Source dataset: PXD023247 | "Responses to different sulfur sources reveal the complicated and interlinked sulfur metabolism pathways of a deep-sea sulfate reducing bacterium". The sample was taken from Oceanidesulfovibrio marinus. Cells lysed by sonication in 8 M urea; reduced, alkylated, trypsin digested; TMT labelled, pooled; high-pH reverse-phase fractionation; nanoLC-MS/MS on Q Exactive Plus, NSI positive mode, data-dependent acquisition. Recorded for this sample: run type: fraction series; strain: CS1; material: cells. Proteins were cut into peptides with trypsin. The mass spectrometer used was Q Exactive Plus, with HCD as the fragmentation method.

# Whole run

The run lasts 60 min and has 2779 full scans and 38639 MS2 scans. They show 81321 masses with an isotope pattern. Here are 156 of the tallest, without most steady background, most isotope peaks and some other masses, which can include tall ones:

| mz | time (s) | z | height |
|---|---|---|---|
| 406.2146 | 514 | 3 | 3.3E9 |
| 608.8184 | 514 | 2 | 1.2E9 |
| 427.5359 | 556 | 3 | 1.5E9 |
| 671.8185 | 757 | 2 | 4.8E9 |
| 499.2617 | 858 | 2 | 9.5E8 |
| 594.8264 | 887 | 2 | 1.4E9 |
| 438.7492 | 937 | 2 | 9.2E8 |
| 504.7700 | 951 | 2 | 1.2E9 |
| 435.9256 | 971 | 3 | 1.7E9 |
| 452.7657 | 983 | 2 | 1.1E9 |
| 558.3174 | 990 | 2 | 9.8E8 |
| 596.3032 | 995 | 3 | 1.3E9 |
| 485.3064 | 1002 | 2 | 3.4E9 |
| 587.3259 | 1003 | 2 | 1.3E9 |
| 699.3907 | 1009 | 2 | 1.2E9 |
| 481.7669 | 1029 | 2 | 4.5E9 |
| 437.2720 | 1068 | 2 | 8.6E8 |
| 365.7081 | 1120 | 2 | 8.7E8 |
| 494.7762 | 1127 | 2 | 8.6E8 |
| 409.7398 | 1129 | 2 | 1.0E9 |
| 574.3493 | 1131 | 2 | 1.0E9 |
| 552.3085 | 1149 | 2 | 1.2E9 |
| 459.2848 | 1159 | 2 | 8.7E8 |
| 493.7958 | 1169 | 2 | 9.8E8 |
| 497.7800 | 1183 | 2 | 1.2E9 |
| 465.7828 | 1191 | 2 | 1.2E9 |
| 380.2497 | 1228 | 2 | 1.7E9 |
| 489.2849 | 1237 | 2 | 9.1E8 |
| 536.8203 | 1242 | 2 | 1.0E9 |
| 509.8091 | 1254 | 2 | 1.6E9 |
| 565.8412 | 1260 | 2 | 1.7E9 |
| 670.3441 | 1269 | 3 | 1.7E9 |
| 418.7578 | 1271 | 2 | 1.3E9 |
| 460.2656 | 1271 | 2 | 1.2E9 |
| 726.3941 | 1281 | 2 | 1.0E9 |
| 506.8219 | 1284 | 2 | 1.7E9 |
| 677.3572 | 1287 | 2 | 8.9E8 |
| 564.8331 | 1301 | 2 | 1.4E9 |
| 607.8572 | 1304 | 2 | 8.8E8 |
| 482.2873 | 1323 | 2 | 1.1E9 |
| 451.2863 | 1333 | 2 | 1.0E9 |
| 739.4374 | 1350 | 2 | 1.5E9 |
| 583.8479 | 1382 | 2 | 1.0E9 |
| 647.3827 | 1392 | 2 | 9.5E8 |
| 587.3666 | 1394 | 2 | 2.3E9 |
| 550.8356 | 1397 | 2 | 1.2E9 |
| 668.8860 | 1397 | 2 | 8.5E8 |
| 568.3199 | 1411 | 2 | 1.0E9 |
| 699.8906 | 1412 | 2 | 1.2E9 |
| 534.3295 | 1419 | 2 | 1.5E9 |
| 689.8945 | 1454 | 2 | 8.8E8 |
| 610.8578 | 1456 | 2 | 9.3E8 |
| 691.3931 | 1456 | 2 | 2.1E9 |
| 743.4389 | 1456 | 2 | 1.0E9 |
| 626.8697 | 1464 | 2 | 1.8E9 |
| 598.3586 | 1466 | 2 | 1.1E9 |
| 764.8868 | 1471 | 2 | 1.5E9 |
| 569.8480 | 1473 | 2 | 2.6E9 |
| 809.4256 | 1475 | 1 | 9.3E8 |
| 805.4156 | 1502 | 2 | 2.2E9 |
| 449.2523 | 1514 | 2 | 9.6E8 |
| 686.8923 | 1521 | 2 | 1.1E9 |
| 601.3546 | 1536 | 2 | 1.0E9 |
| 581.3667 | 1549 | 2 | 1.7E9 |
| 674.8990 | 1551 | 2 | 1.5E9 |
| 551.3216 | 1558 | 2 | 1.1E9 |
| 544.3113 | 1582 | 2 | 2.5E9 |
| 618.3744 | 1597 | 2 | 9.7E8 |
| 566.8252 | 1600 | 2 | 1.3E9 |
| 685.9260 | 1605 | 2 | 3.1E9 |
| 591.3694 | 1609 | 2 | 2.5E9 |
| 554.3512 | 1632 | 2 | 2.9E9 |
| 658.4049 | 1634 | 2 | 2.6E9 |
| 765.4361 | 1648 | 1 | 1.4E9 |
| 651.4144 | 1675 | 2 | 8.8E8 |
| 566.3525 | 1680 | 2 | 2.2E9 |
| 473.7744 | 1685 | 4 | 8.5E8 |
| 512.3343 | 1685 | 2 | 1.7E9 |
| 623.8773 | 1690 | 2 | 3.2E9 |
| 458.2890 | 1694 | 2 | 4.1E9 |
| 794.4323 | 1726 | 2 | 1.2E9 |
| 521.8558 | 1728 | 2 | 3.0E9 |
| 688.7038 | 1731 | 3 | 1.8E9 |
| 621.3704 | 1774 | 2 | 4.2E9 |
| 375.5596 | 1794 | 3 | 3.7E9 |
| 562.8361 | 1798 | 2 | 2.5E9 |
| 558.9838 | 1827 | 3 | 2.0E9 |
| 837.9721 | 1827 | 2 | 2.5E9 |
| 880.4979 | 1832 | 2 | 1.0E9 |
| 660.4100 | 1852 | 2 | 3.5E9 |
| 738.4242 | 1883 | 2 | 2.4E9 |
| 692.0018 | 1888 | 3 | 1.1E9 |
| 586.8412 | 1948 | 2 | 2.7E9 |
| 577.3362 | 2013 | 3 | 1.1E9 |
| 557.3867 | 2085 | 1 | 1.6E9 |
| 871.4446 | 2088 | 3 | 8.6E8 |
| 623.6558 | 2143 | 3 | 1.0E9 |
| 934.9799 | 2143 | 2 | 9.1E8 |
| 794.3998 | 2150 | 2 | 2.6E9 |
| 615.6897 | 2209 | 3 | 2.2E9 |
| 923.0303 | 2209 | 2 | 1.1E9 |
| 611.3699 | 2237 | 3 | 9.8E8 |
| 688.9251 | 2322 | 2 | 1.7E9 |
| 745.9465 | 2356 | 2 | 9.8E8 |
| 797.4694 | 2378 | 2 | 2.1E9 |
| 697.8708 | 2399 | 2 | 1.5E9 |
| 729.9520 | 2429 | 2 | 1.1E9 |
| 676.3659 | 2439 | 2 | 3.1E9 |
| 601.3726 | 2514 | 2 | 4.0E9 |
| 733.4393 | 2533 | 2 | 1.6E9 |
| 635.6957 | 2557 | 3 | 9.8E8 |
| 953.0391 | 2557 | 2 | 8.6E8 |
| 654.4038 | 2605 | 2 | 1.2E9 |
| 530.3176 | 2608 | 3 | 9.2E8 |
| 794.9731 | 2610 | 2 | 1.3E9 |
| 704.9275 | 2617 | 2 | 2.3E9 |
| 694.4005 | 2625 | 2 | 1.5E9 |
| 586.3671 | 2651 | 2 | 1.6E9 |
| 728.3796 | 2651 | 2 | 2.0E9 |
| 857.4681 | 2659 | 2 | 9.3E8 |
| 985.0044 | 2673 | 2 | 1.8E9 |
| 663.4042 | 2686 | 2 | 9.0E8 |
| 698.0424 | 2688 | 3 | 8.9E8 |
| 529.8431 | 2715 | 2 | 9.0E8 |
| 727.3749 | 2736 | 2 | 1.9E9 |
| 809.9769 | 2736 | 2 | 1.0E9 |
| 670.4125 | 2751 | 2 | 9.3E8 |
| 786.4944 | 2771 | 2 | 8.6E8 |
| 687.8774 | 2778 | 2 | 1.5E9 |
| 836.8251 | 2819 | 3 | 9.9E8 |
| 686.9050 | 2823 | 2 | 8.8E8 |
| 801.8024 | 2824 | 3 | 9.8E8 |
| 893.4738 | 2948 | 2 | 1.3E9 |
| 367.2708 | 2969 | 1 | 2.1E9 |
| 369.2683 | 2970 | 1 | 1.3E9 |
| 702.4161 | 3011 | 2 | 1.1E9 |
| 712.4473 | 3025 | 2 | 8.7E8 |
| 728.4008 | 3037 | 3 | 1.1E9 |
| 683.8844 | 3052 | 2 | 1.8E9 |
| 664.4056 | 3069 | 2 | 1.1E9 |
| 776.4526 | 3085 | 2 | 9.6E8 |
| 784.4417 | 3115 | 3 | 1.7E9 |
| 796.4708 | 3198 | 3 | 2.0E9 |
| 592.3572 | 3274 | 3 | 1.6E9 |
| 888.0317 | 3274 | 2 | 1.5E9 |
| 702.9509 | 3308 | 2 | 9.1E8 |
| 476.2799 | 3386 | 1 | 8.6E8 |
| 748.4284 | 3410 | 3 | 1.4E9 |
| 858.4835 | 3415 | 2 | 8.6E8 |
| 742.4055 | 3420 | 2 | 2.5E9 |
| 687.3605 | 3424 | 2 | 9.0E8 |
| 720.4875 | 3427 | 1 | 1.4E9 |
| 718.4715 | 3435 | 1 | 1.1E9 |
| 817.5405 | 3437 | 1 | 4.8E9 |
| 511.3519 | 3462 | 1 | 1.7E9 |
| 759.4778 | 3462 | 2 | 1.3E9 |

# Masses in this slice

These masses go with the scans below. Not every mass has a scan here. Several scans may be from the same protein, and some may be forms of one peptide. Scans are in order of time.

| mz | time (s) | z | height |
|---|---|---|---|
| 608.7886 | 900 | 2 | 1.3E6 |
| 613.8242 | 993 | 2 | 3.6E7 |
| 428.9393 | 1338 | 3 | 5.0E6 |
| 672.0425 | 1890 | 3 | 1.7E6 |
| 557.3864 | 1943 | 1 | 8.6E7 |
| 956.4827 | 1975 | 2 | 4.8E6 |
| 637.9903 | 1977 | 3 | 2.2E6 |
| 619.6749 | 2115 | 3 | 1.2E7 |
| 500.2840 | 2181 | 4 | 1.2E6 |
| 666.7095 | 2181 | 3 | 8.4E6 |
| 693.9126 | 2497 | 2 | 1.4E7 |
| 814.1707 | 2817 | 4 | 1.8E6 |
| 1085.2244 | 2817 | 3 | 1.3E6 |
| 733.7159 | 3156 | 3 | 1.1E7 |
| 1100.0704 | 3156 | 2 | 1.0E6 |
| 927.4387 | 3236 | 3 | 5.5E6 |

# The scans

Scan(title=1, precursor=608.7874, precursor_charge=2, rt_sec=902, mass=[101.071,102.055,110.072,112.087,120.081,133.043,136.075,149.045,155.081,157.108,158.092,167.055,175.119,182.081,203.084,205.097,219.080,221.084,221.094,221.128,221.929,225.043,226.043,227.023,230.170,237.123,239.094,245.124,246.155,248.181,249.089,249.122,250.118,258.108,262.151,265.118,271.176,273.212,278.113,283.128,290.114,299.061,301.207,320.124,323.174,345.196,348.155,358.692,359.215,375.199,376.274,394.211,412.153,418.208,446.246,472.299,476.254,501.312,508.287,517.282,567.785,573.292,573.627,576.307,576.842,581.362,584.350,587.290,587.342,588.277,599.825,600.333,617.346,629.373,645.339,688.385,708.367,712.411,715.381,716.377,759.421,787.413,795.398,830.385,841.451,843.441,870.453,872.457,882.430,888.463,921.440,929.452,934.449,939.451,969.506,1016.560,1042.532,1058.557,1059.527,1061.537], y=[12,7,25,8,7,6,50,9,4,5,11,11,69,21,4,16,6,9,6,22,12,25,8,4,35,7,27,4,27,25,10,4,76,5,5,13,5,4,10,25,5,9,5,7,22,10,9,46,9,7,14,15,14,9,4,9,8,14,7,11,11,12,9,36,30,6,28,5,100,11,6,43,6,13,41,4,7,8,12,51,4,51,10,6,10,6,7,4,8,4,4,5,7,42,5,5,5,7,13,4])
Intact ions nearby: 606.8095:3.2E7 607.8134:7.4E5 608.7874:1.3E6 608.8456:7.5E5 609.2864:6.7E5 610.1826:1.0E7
Matches:
- (tmt)-ESAQAAM(ox)TY - almost certain, 99%
Explained peaks:
101.07,immonium Q
102.06,immonium E
136.08,immonium Y
182.08,y1
230.17,tag ion
265.12,y2-H2O
283.13,y2
359.22,b1
412.15,y3-H2O
446.25,b2
517.28,b3
617.35,a4
645.34,b4
688.39,a5
716.38,b5
759.42,a6
787.41,b6
870.45,b7-CH4SO
934.45,b7

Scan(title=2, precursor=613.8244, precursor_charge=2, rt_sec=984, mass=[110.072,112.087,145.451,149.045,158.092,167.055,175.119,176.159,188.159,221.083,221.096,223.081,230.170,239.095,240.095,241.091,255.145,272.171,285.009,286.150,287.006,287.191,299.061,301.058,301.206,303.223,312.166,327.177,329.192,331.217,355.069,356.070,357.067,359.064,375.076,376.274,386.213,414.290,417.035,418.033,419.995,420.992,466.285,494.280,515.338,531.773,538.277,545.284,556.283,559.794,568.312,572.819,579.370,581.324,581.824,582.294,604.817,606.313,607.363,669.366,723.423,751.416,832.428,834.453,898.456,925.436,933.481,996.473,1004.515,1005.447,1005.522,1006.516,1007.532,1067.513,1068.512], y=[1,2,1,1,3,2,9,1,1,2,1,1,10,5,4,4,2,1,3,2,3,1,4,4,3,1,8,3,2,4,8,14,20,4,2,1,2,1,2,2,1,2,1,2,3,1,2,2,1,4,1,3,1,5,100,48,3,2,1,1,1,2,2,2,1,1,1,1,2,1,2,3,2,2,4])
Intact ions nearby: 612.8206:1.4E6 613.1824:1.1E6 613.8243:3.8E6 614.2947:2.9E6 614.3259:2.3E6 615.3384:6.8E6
Matches:
- (tmt)-TYIGSM(ox)PGR - highly likely, 90%
Explained peaks:
112.09,immonium R-NH3
158.09,y1-NH3
175.12,y1
230.17,tag ion
303.22,a1
312.17,y3-NH3
329.19,y3
331.22,b1
466.29,a2
494.28,b2
556.28,y6-CH4SO
579.37,a3
581.82,precursor-CH4SO++
604.82,precursor-H2O++
607.36,b3
669.37,y7-CH4SO
723.42,a5
751.42,b5
832.43,y8-CH4SO
834.45,b6-CH4SO
898.46,b6

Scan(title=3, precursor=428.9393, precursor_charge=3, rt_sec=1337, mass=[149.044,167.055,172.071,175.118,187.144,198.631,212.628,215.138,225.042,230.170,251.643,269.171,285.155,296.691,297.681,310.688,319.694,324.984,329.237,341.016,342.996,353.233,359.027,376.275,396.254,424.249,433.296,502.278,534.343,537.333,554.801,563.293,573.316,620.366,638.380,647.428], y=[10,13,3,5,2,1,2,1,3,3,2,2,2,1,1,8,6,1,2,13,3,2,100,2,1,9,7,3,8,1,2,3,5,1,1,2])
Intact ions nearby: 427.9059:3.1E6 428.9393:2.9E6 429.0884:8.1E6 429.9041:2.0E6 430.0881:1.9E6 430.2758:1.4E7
Matches:
- (tmt)-GHLTLTGK(tmt) - almost certain, 99%
Explained peaks:
212.63,b2++
230.17,tag ion
269.17,b3++
310.69,b4-H2O++
319.69,b4++
376.28,y1
396.25,a2
424.25,b2
433.30,y2
534.34,y3
537.33,b3
620.37,b4-H2O
638.38,b4
647.43,y4

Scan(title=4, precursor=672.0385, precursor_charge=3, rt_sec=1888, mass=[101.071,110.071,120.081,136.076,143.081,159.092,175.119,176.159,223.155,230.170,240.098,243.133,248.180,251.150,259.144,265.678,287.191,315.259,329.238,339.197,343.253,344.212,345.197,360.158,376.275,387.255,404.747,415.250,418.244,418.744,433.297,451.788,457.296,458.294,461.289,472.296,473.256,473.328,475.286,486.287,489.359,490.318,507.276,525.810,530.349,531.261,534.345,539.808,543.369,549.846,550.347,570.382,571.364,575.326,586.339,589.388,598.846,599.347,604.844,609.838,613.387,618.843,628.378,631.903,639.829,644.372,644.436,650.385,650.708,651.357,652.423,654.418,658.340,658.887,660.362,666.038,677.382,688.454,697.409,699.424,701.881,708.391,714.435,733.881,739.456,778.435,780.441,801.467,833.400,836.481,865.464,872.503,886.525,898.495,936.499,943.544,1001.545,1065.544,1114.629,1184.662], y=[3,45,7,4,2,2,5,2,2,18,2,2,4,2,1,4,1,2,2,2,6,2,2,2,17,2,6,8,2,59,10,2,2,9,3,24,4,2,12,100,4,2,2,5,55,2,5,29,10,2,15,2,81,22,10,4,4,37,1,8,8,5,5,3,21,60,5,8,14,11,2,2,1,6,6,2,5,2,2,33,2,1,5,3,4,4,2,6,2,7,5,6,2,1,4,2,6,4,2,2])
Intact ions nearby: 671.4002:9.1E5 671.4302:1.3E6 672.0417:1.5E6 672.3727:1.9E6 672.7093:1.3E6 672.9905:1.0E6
Matches:
- (tmt)-GGEILHIEASTM(ox)PGK(tmt) - almost certain, 99%
Explained peaks:
110.07,immonium H
230.17,tag ion
265.68,y3++
287.19,b1
339.20,y4++
344.21,b2
376.28,y1
418.74,b6++
433.30,y2
473.26,b3
475.29,b7++
530.35,y3
539.81,b8++
575.33,b9++
586.34,b4
609.84,b10-H2O++
613.39,y4-CH4SO
618.84,b10++
650.71,precursor-CH4SO+++
658.34,y10++
660.36,y4-NH3
666.04,precursor-H2O+++
677.38,y4
699.42,b5
714.44,y5-CH4SO
733.88,b12-H2O++
778.44,y5
801.47,y6-CH4SO
836.48,b6
865.46,y6
872.50,y7-CH4SO
936.50,y7
1001.55,y8-CH4SO
1065.54,y8
1114.63,y9-CH4SO

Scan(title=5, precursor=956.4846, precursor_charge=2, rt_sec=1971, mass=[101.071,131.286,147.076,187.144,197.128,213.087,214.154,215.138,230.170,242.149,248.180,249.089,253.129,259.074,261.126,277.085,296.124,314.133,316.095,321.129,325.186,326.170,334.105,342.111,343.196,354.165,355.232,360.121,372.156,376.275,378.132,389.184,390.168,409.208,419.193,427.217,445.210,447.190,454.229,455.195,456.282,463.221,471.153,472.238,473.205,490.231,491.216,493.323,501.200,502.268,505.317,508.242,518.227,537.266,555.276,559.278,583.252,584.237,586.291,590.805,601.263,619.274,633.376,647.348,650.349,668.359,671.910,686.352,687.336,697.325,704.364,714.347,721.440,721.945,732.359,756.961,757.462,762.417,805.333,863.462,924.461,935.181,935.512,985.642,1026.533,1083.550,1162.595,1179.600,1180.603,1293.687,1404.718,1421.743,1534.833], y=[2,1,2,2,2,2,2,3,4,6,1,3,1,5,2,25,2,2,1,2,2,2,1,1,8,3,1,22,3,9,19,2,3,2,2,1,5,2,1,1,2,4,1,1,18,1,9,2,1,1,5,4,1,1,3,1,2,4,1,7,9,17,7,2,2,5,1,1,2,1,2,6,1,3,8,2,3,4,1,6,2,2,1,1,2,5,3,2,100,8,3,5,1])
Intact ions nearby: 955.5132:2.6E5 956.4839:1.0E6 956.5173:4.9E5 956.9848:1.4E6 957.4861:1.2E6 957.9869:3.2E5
Matches:
- M(ox)ETIQIPGYTEQEK(tmt) - almost certain, 99%
Explained peaks:
101.07,immonium Q
187.14,int TI-CO
197.13,int TI-H2O
213.09,b2-CH4SO
214.15,int IQ-CO
215.14,int TI
230.17,tag ion
242.15,int IQ
249.09,a2
259.07,b2-H2O
277.09,b2
314.13,b3-CH4SO
325.19,int TIQ-H2O
343.20,int TIQ
355.23,int IQI
360.12,b3-H2O
376.28,y1
378.13,b3
419.19,int PGYT
427.22,b4-CH4SO
456.28,int TIQI
463.22,a4
472.24,int ETIQ
473.21,b4-H2O
491.22,b4
505.32,y2
555.28,b5-CH4SO
590.81,y8++
601.26,b5-H2O
619.27,b5
633.38,y3
647.35,y9++
668.36,b6-CH4SO
704.36,a6
714.35,b6-H2O
732.36,b6
762.42,y4
863.46,y5
1026.53,y6
1083.55,y7
1162.60,y8-H2O
1180.60,y8
1293.69,y9
1404.72,y10-NH3
1421.74,y10
1534.83,y11

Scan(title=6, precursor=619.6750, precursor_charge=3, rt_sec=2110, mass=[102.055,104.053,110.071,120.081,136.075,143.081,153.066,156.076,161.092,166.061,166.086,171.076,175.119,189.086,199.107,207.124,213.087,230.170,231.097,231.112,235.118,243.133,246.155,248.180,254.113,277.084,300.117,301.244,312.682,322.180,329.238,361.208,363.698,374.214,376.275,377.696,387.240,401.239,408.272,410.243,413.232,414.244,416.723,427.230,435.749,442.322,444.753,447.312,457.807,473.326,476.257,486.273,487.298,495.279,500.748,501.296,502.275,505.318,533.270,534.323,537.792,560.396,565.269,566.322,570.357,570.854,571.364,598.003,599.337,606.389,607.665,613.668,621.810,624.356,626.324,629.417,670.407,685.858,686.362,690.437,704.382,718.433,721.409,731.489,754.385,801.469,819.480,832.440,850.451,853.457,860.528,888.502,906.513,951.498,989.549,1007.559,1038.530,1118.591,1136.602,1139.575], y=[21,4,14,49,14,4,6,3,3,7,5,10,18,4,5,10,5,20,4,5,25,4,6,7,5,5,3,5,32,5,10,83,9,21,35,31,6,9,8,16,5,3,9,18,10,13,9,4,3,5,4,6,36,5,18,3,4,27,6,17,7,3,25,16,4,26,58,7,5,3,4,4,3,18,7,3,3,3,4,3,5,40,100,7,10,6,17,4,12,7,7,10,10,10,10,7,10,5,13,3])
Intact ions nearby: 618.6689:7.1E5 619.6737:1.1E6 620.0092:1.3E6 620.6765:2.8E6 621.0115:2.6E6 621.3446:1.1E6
Matches:
- (tmt)-VLEFTSTEPHIQAR - almost certain, 99%
Explained peaks:
102.06,immonium E
110.07,immonium H
120.08,immonium F
161.09,int TS-CO
171.08,int TS-H2O
175.12,y1
189.09,int TS
207.12,int PH-CO
213.09,int TE-H2O
230.17,tag ion
231.10,int TE
235.12,int PH
243.13,int LE
246.16,y2
301.24,a1
312.68,y5++
329.24,b1
361.21,y6++
374.21,y3
416.72,y7-H2O++
442.32,b2
476.26,y8++
487.30,y4
571.36,b3
613.67,precursor-H2O+++
624.36,y5
685.86,b10++
686.36,b10++ iso1
690.44,a4
704.38,y6-NH3
718.43,b4
721.41,y6
801.47,b5-H2O
819.48,b5
832.44,y7-H2O
850.45,y7
888.50,b6-H2O
906.51,b6
951.50,y8
989.55,b7-H2O
1007.56,b7
1038.53,y9
1118.59,b8-H2O
1136.60,b8
1139.58,y10

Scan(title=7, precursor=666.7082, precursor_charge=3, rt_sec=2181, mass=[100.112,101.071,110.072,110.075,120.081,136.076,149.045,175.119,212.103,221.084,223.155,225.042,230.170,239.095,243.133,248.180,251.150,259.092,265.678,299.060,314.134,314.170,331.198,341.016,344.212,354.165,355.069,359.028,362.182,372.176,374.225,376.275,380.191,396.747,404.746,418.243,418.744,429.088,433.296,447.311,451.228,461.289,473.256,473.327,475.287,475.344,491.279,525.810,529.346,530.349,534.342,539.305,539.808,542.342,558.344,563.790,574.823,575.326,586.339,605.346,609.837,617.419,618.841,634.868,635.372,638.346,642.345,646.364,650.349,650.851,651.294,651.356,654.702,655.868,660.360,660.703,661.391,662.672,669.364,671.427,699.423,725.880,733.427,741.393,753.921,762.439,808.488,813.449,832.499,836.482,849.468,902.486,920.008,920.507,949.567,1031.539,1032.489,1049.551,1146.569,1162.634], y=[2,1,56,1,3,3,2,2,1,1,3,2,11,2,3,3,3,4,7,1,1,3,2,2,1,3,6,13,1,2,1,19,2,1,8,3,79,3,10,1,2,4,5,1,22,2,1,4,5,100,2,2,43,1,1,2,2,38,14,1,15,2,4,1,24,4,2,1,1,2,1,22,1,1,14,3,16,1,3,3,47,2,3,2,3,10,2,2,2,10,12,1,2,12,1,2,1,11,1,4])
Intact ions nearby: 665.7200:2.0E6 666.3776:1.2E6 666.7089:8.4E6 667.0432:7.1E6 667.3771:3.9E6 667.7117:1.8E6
Relative to scan 4, the neutral mass is about 15.99 Da lighter. Recurring here: scan 4's b7++, b8++, b9++, b10++, y1, y2, y3 and y3++. Shifted by that mass, divided by the ion's charge: that scan's y4 to 661.39, y4++ to 331.20, y5 to 762.44, y6 to 849.47, y7 to 920.51.
Matches:
- (tmt)-GGEILHIEASTMPGK(tmt) - almost certain, 99%
Explained peaks:
110.07,immonium H
223.16,int LH-CO
230.17,tag ion
243.13,int EI
251.15,int LH
265.68,y3++
314.17,int IEA
331.20,y4++
344.21,b2
362.18,int HIE-H2O
376.28,y1
380.19,int HIE
418.74,b6++
433.30,y2
451.23,int HIEA
473.26,b3
475.29,b7++
530.35,y3
539.81,b8++
558.34,a4
575.33,b9++
586.34,b4
609.84,b10-H2O++
618.84,b10++
650.35,y10++
650.85,y10++ iso1
660.36,b11-H2O++
660.70,precursor-H2O+++
661.39,y4
669.36,b11++
671.43,a5
699.42,b5
725.88,b12-H2O++
762.44,y5
808.49,a6
836.48,b6
849.47,y6
920.51,y7
949.57,b7
1031.54,y8-H2O
1049.55,y8
1162.63,y9

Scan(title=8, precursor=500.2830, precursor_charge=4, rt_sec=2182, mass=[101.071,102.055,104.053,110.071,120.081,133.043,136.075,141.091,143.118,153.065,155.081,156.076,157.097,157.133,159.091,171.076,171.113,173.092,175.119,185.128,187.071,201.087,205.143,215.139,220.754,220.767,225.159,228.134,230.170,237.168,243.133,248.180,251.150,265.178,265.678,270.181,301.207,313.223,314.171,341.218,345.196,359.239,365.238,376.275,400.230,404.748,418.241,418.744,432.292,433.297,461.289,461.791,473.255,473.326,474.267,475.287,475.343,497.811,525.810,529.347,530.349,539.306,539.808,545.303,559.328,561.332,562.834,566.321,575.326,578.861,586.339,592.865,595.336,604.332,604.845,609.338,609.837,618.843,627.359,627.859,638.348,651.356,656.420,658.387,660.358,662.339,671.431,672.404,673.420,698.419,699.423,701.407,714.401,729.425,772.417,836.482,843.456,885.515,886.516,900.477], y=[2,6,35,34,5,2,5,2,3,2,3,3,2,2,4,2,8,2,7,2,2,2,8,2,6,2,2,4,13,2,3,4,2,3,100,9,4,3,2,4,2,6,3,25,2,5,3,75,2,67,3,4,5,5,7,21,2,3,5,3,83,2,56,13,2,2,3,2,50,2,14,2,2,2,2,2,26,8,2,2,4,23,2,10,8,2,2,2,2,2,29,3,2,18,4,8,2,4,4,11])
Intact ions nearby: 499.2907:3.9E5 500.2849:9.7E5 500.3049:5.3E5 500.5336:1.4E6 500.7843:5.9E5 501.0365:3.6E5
Same neutral mass as scan 7, in a different charge state and at about the same time. The peaks in common include that scan's b7++, b8++, b9++, b10++, y1, y2, y3 and y3++.
Matches:
- (tmt)-GGEILHIEASTMPGK(tmt) - almost certain, 99%
Explained peaks:
102.06,immonium E
104.05,immonium M
110.07,immonium H
155.08,int PG
173.09,int EA-CO
187.07,int GE
201.09,int EA
215.14,int EI-CO
230.17,tag ion
243.13,int EI
251.15,int LH
265.68,y3++
314.17,int IEA
376.28,y1
418.74,b6++
433.30,y2
473.26,b3
475.29,b7++
530.35,y3
539.81,b8++
566.32,b9-H2O++
575.33,b9++
586.34,b4
609.84,b10-H2O++
618.84,b10++
660.36,b11-H2O++
671.43,a5
699.42,b5
836.48,b6

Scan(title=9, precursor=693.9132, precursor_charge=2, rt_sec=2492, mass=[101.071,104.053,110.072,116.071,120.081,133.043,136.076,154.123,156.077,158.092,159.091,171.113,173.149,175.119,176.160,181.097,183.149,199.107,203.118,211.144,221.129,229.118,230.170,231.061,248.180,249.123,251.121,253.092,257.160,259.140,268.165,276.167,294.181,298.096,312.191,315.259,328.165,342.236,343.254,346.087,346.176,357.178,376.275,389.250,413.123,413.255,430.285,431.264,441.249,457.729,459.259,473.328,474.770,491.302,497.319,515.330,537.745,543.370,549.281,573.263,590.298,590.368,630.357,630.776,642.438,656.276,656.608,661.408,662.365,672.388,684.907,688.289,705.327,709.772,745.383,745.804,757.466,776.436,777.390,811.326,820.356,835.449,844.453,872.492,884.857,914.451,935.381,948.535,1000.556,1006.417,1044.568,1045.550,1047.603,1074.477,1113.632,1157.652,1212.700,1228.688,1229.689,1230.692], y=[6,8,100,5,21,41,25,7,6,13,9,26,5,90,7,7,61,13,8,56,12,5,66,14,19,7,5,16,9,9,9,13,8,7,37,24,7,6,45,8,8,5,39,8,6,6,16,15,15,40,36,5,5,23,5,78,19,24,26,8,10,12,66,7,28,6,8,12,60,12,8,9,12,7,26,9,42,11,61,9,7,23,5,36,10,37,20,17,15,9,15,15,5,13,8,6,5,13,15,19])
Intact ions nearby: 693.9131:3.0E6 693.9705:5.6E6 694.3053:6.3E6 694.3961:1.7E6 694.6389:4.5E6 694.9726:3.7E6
Matches:
- (tmt)-LSLVN(deam)DQLVR - almost certain, 99%
Explained peaks:
101.07,immonium Q
158.09,y1-NH3
175.12,y1
230.17,tag ion
257.16,y2-NH3
315.26,a1
343.25,b1
357.18,int DQL
430.29,b2
497.32,y4-H2O
515.33,y4
543.37,b3
630.36,y5
642.44,b4
684.91,precursor-H2O++
745.38,y6
757.47,b5
844.45,y7
872.49,b6
1000.56,b7
1044.57,y9
1113.63,b8
1212.70,b9

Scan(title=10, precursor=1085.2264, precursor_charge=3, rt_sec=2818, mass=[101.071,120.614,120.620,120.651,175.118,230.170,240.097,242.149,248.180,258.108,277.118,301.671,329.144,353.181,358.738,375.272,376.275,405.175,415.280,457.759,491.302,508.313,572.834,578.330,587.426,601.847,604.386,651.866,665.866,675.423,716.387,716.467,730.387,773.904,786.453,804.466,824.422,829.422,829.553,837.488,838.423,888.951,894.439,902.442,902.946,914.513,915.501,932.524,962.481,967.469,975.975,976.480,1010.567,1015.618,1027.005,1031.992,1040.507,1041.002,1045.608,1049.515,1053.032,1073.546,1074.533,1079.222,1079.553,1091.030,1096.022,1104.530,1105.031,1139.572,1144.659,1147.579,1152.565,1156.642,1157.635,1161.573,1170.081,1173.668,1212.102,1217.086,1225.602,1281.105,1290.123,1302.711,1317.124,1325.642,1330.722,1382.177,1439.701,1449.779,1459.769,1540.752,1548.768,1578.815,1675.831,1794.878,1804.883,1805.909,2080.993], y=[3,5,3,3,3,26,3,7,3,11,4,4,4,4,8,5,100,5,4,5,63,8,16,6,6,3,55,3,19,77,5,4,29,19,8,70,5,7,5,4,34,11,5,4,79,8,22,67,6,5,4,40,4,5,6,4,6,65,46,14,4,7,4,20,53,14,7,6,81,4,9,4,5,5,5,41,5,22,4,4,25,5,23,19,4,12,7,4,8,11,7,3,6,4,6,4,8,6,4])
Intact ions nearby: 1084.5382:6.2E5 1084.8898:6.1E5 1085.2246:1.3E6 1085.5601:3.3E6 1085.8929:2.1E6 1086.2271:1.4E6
Matches:
- (tmt)-K(tmt)ELGEEGEESEEFEQLQEALDK(tmt) - almost certain, 99%
Explained peaks:
101.07,immonium Q
230.17,tag ion
240.10,int EQ-H2O
242.15,int QL
258.11,int EQ
277.12,int EF
329.14,int QEA
358.74,b2++
376.28,y1
405.18,int FEQ
415.28,b3++
457.76,y6-H2O++
491.30,y2
508.31,b5++
572.83,b6++
578.33,y8-H2O++
587.43,b1
604.39,y3
665.87,b8++
675.42,y4
716.39,y10-H2O++
716.47,b2
730.39,b9++
773.90,b10++
786.45,y5-H2O
804.47,y5
829.42,b11-H2O++
829.55,b3
838.42,b11++
888.95,y13-H2O++
894.44,b12-NH3++
902.95,b12++
914.51,y6-H2O
915.50,y6-NH3
932.52,y6
962.48,y14++
967.47,b13-H2O++
976.48,b13++
1015.62,b5
1031.99,b14-H2O++
1041.00,b14++
1045.61,y7
1079.22,precursor-H2O+++
1079.55,precursor-NH3+++
1096.02,b15-H2O++
1105.03,b15++
1144.66,b6
1152.57,b16-H2O++
1156.64,y8-NH3
1161.57,b16++
1173.67,y8
1217.09,b17-NH3++
1225.60,b17++
1290.12,b18++
1302.71,y9
1317.12,b19-NH3++
1325.64,b19++
1330.72,b8
1382.18,b20++
1439.70,b21++
1449.78,y10
1459.77,b9
1578.82,y11
1675.83,b11
1804.88,b12
2080.99,b14

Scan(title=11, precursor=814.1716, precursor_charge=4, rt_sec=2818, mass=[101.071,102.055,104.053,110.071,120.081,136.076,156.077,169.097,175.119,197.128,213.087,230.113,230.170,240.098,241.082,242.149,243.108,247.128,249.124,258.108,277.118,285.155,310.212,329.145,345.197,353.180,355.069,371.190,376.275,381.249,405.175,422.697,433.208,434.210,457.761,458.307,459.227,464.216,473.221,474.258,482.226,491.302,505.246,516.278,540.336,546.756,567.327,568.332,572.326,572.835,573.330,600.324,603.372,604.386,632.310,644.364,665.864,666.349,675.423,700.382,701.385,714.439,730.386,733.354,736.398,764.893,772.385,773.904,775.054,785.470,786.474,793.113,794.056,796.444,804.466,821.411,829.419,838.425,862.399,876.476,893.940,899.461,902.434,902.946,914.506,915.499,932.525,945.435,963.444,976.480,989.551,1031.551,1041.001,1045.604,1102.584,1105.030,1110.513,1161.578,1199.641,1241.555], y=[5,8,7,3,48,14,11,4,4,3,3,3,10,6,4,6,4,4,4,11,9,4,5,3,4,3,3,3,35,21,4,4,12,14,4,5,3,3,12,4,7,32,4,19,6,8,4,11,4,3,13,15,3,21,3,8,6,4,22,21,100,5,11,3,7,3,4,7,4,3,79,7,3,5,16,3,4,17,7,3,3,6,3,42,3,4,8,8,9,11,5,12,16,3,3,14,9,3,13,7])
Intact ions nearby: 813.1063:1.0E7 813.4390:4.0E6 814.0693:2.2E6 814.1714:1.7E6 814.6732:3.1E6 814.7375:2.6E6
Same neutral mass as scan 10, in a different charge state and at about the same time. The peaks in common include that scan's b16++, y1, y2, y3, y4, y5, y6 and y7.
Matches:
- (tmt)-K(tmt)ELGEEGEESEEFEQLQEALDK(tmt) - almost certain, 99%
Explained peaks:
101.07,immonium Q
102.06,immonium E
120.08,immonium F
230.17,tag ion
329.15,int QEA
353.18,int EQL-H2O
371.19,int EQL
376.28,y1
405.18,int FEQ
457.76,y6-H2O++
491.30,y2
572.84,b6++
604.39,y3
665.86,b8++
675.42,y4
730.39,b9++
764.89,b10-H2O++
773.90,b10++
804.47,y5
829.42,b11-H2O++
838.43,b11++
893.94,b12-H2O++
902.95,b12++
914.51,y6-H2O
915.50,y6-NH3
932.53,y6
976.48,b13++
1041.00,b14++
1045.60,y7
1105.03,b15++
1161.58,b16++

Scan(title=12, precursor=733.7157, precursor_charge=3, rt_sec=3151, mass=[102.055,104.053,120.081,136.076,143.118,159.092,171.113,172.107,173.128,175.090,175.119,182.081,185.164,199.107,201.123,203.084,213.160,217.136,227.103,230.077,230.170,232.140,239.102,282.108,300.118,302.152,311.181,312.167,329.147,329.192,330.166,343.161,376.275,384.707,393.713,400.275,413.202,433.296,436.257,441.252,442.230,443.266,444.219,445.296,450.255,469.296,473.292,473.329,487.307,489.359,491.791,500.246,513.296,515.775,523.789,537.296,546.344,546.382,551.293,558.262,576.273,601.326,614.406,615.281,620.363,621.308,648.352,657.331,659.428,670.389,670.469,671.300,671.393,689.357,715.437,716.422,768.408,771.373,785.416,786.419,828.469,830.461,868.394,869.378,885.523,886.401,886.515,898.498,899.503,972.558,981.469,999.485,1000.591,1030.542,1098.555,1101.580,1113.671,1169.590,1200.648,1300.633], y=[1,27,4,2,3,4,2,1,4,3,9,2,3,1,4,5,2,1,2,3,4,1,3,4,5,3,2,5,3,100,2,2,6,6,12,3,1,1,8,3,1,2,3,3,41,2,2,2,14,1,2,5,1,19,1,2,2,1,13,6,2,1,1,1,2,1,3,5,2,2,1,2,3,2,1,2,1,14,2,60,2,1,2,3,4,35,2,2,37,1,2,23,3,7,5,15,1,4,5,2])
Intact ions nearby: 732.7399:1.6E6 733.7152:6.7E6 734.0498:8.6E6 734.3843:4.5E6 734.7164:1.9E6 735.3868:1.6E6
Matches:
- (tmt)-GISPSDIMAVLN(deam)NVNDPGR - almost certain, 98%
Explained peaks:
104.05,immonium M
143.12,int AV-CO
171.11,int AV
173.13,int IS-CO
175.09,int MA-CO
175.12,y1
185.16,int VL-CO
201.12,int IS
203.08,int MA
213.16,int VL
230.08,int N(deam)N
230.17,tag ion
232.14,y2
282.11,int PSD-H2O
300.12,int PSD
302.15,int MAV
311.18,y3-H2O
312.17,y3-NH3
329.15,int N(deam)NV
329.19,y3
343.16,int LN(deam)N
400.28,b2
413.20,int PSDI
442.23,int VLN(deam)N
444.22,y4
469.30,b3-H2O
487.31,b3
500.25,y9++
558.26,y5
615.28,int PSDIMA
657.33,y6
671.39,b5
768.41,b6-H2O
771.37,y7
786.42,b6
868.39,y8-H2O
869.38,y8-NH3
886.40,y8
899.50,b7
981.47,y9-H2O
999.49,y9
1030.54,b8
1098.56,y10
1101.58,b9
1169.59,y11
1200.65,b10
1300.63,y12

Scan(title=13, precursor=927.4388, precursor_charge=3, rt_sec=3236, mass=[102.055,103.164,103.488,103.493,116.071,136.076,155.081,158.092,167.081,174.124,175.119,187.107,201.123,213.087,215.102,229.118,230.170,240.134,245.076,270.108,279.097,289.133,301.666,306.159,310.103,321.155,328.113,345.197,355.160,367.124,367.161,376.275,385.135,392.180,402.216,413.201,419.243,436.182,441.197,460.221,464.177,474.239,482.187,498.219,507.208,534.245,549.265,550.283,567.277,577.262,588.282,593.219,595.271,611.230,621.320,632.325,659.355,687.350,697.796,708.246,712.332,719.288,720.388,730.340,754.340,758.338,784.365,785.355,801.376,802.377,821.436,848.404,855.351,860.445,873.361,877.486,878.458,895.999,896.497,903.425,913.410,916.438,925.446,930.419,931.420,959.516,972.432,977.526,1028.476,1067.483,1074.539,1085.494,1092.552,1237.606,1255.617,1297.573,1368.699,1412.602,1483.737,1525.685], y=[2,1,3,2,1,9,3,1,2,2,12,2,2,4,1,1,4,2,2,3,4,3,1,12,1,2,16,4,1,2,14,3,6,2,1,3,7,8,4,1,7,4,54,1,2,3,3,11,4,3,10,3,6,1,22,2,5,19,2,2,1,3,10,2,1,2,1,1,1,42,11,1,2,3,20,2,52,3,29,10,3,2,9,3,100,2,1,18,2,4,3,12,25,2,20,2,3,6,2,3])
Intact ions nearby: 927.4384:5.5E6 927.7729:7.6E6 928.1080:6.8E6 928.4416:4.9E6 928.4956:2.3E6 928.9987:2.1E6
Matches:
- (tmt)-DENVDEPGPDDLYDVGTVAMIMR - almost certain, 99%
Explained peaks:
102.06,immonium E
136.08,immonium Y
155.08,int PG
158.09,y1-NH3
175.12,y1
187.11,int VD-CO
201.12,int TV
213.09,int PD
215.10,int VD
229.12,int DL
230.17,tag ion
245.08,int DE
270.11,int GPD
279.10,int YD
289.13,y2-NH3
306.16,y2
328.11,int PDD
345.20,b1
367.16,int PGPD
385.14,int GPDD
392.18,int DLY
402.22,y3-NH3
419.24,y3
441.20,int VDEP
474.24,b2
482.19,int PGPDD
507.21,int DDLY
550.28,y4
588.28,b3
595.27,int PGPDDL
621.32,y5
659.36,a4
687.35,b4
719.29,int PDDLYD
720.39,y6
784.37,b5-H2O
785.36,b5-NH3
802.38,b5
821.44,y7
848.40,y15++
860.45,y8-H2O
878.46,y8
903.43,a6
913.41,b6-H2O
916.44,y17-H2O++
925.45,y17++
931.42,b6
959.52,y9-H2O
977.53,y9
1028.48,b7
1067.48,b8-H2O
1074.54,y10-H2O
1085.49,b8
1092.55,y10
1237.61,y11-H2O
1255.62,y11
1297.57,b10
1368.70,y12
1412.60,b11
1483.74,y13
1525.69,b12

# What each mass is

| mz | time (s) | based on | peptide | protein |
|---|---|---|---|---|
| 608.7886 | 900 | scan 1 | (tmt)-ESAQAAM(ox)TY | lon |
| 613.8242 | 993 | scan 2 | (tmt)-TYIGSM(ox)PGR | lon |
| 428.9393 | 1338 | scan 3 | (tmt)-GHLTLTGK(tmt) | lon |
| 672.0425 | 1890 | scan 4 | (tmt)-GGEILHIEASTM(ox)PGK(tmt) | lon |
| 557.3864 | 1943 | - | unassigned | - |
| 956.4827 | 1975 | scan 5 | M(ox)ETIQIPGYTEQEK(tmt) | lon |
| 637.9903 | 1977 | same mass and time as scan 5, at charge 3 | M(ox)ETIQIPGYTEQEK(tmt) | lon |
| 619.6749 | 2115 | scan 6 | (tmt)-VLEFTSTEPHIQAR | lon |
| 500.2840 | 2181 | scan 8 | (tmt)-GGEILHIEASTMPGK(tmt) | lon |
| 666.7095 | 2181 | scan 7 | (tmt)-GGEILHIEASTMPGK(tmt) | lon |
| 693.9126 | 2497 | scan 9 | (tmt)-LSLVN(deam)DQLVR | lon |
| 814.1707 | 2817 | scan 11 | (tmt)-K(tmt)ELGEEGEESEEFEQLQEALDK(tmt) | lon |
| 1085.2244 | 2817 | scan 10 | (tmt)-K(tmt)ELGEEGEESEEFEQLQEALDK(tmt) | lon |
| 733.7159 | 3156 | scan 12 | (tmt)-GISPSDIMAVLN(deam)NVNDPGR | lon |
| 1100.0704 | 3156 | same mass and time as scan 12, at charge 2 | (tmt)-GISPSDIMAVLN(deam)NVNDPGR | lon |
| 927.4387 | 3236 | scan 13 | (tmt)-DENVDEPGPDDLYDVGTVAMIMR | lon |

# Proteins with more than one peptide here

- Scans 1, 2, 3, 4, 5, 6, 7, 8, 9, 10, 11, 12 and 13: 10 peptides of Lon protease (lon, A0A6P1ZFG2). These scans cover residues 86-108, 129-142, 177-195, 224-233, 270-291, 428-436, 517-530, 638-660 and 667-675 of its 808 residues.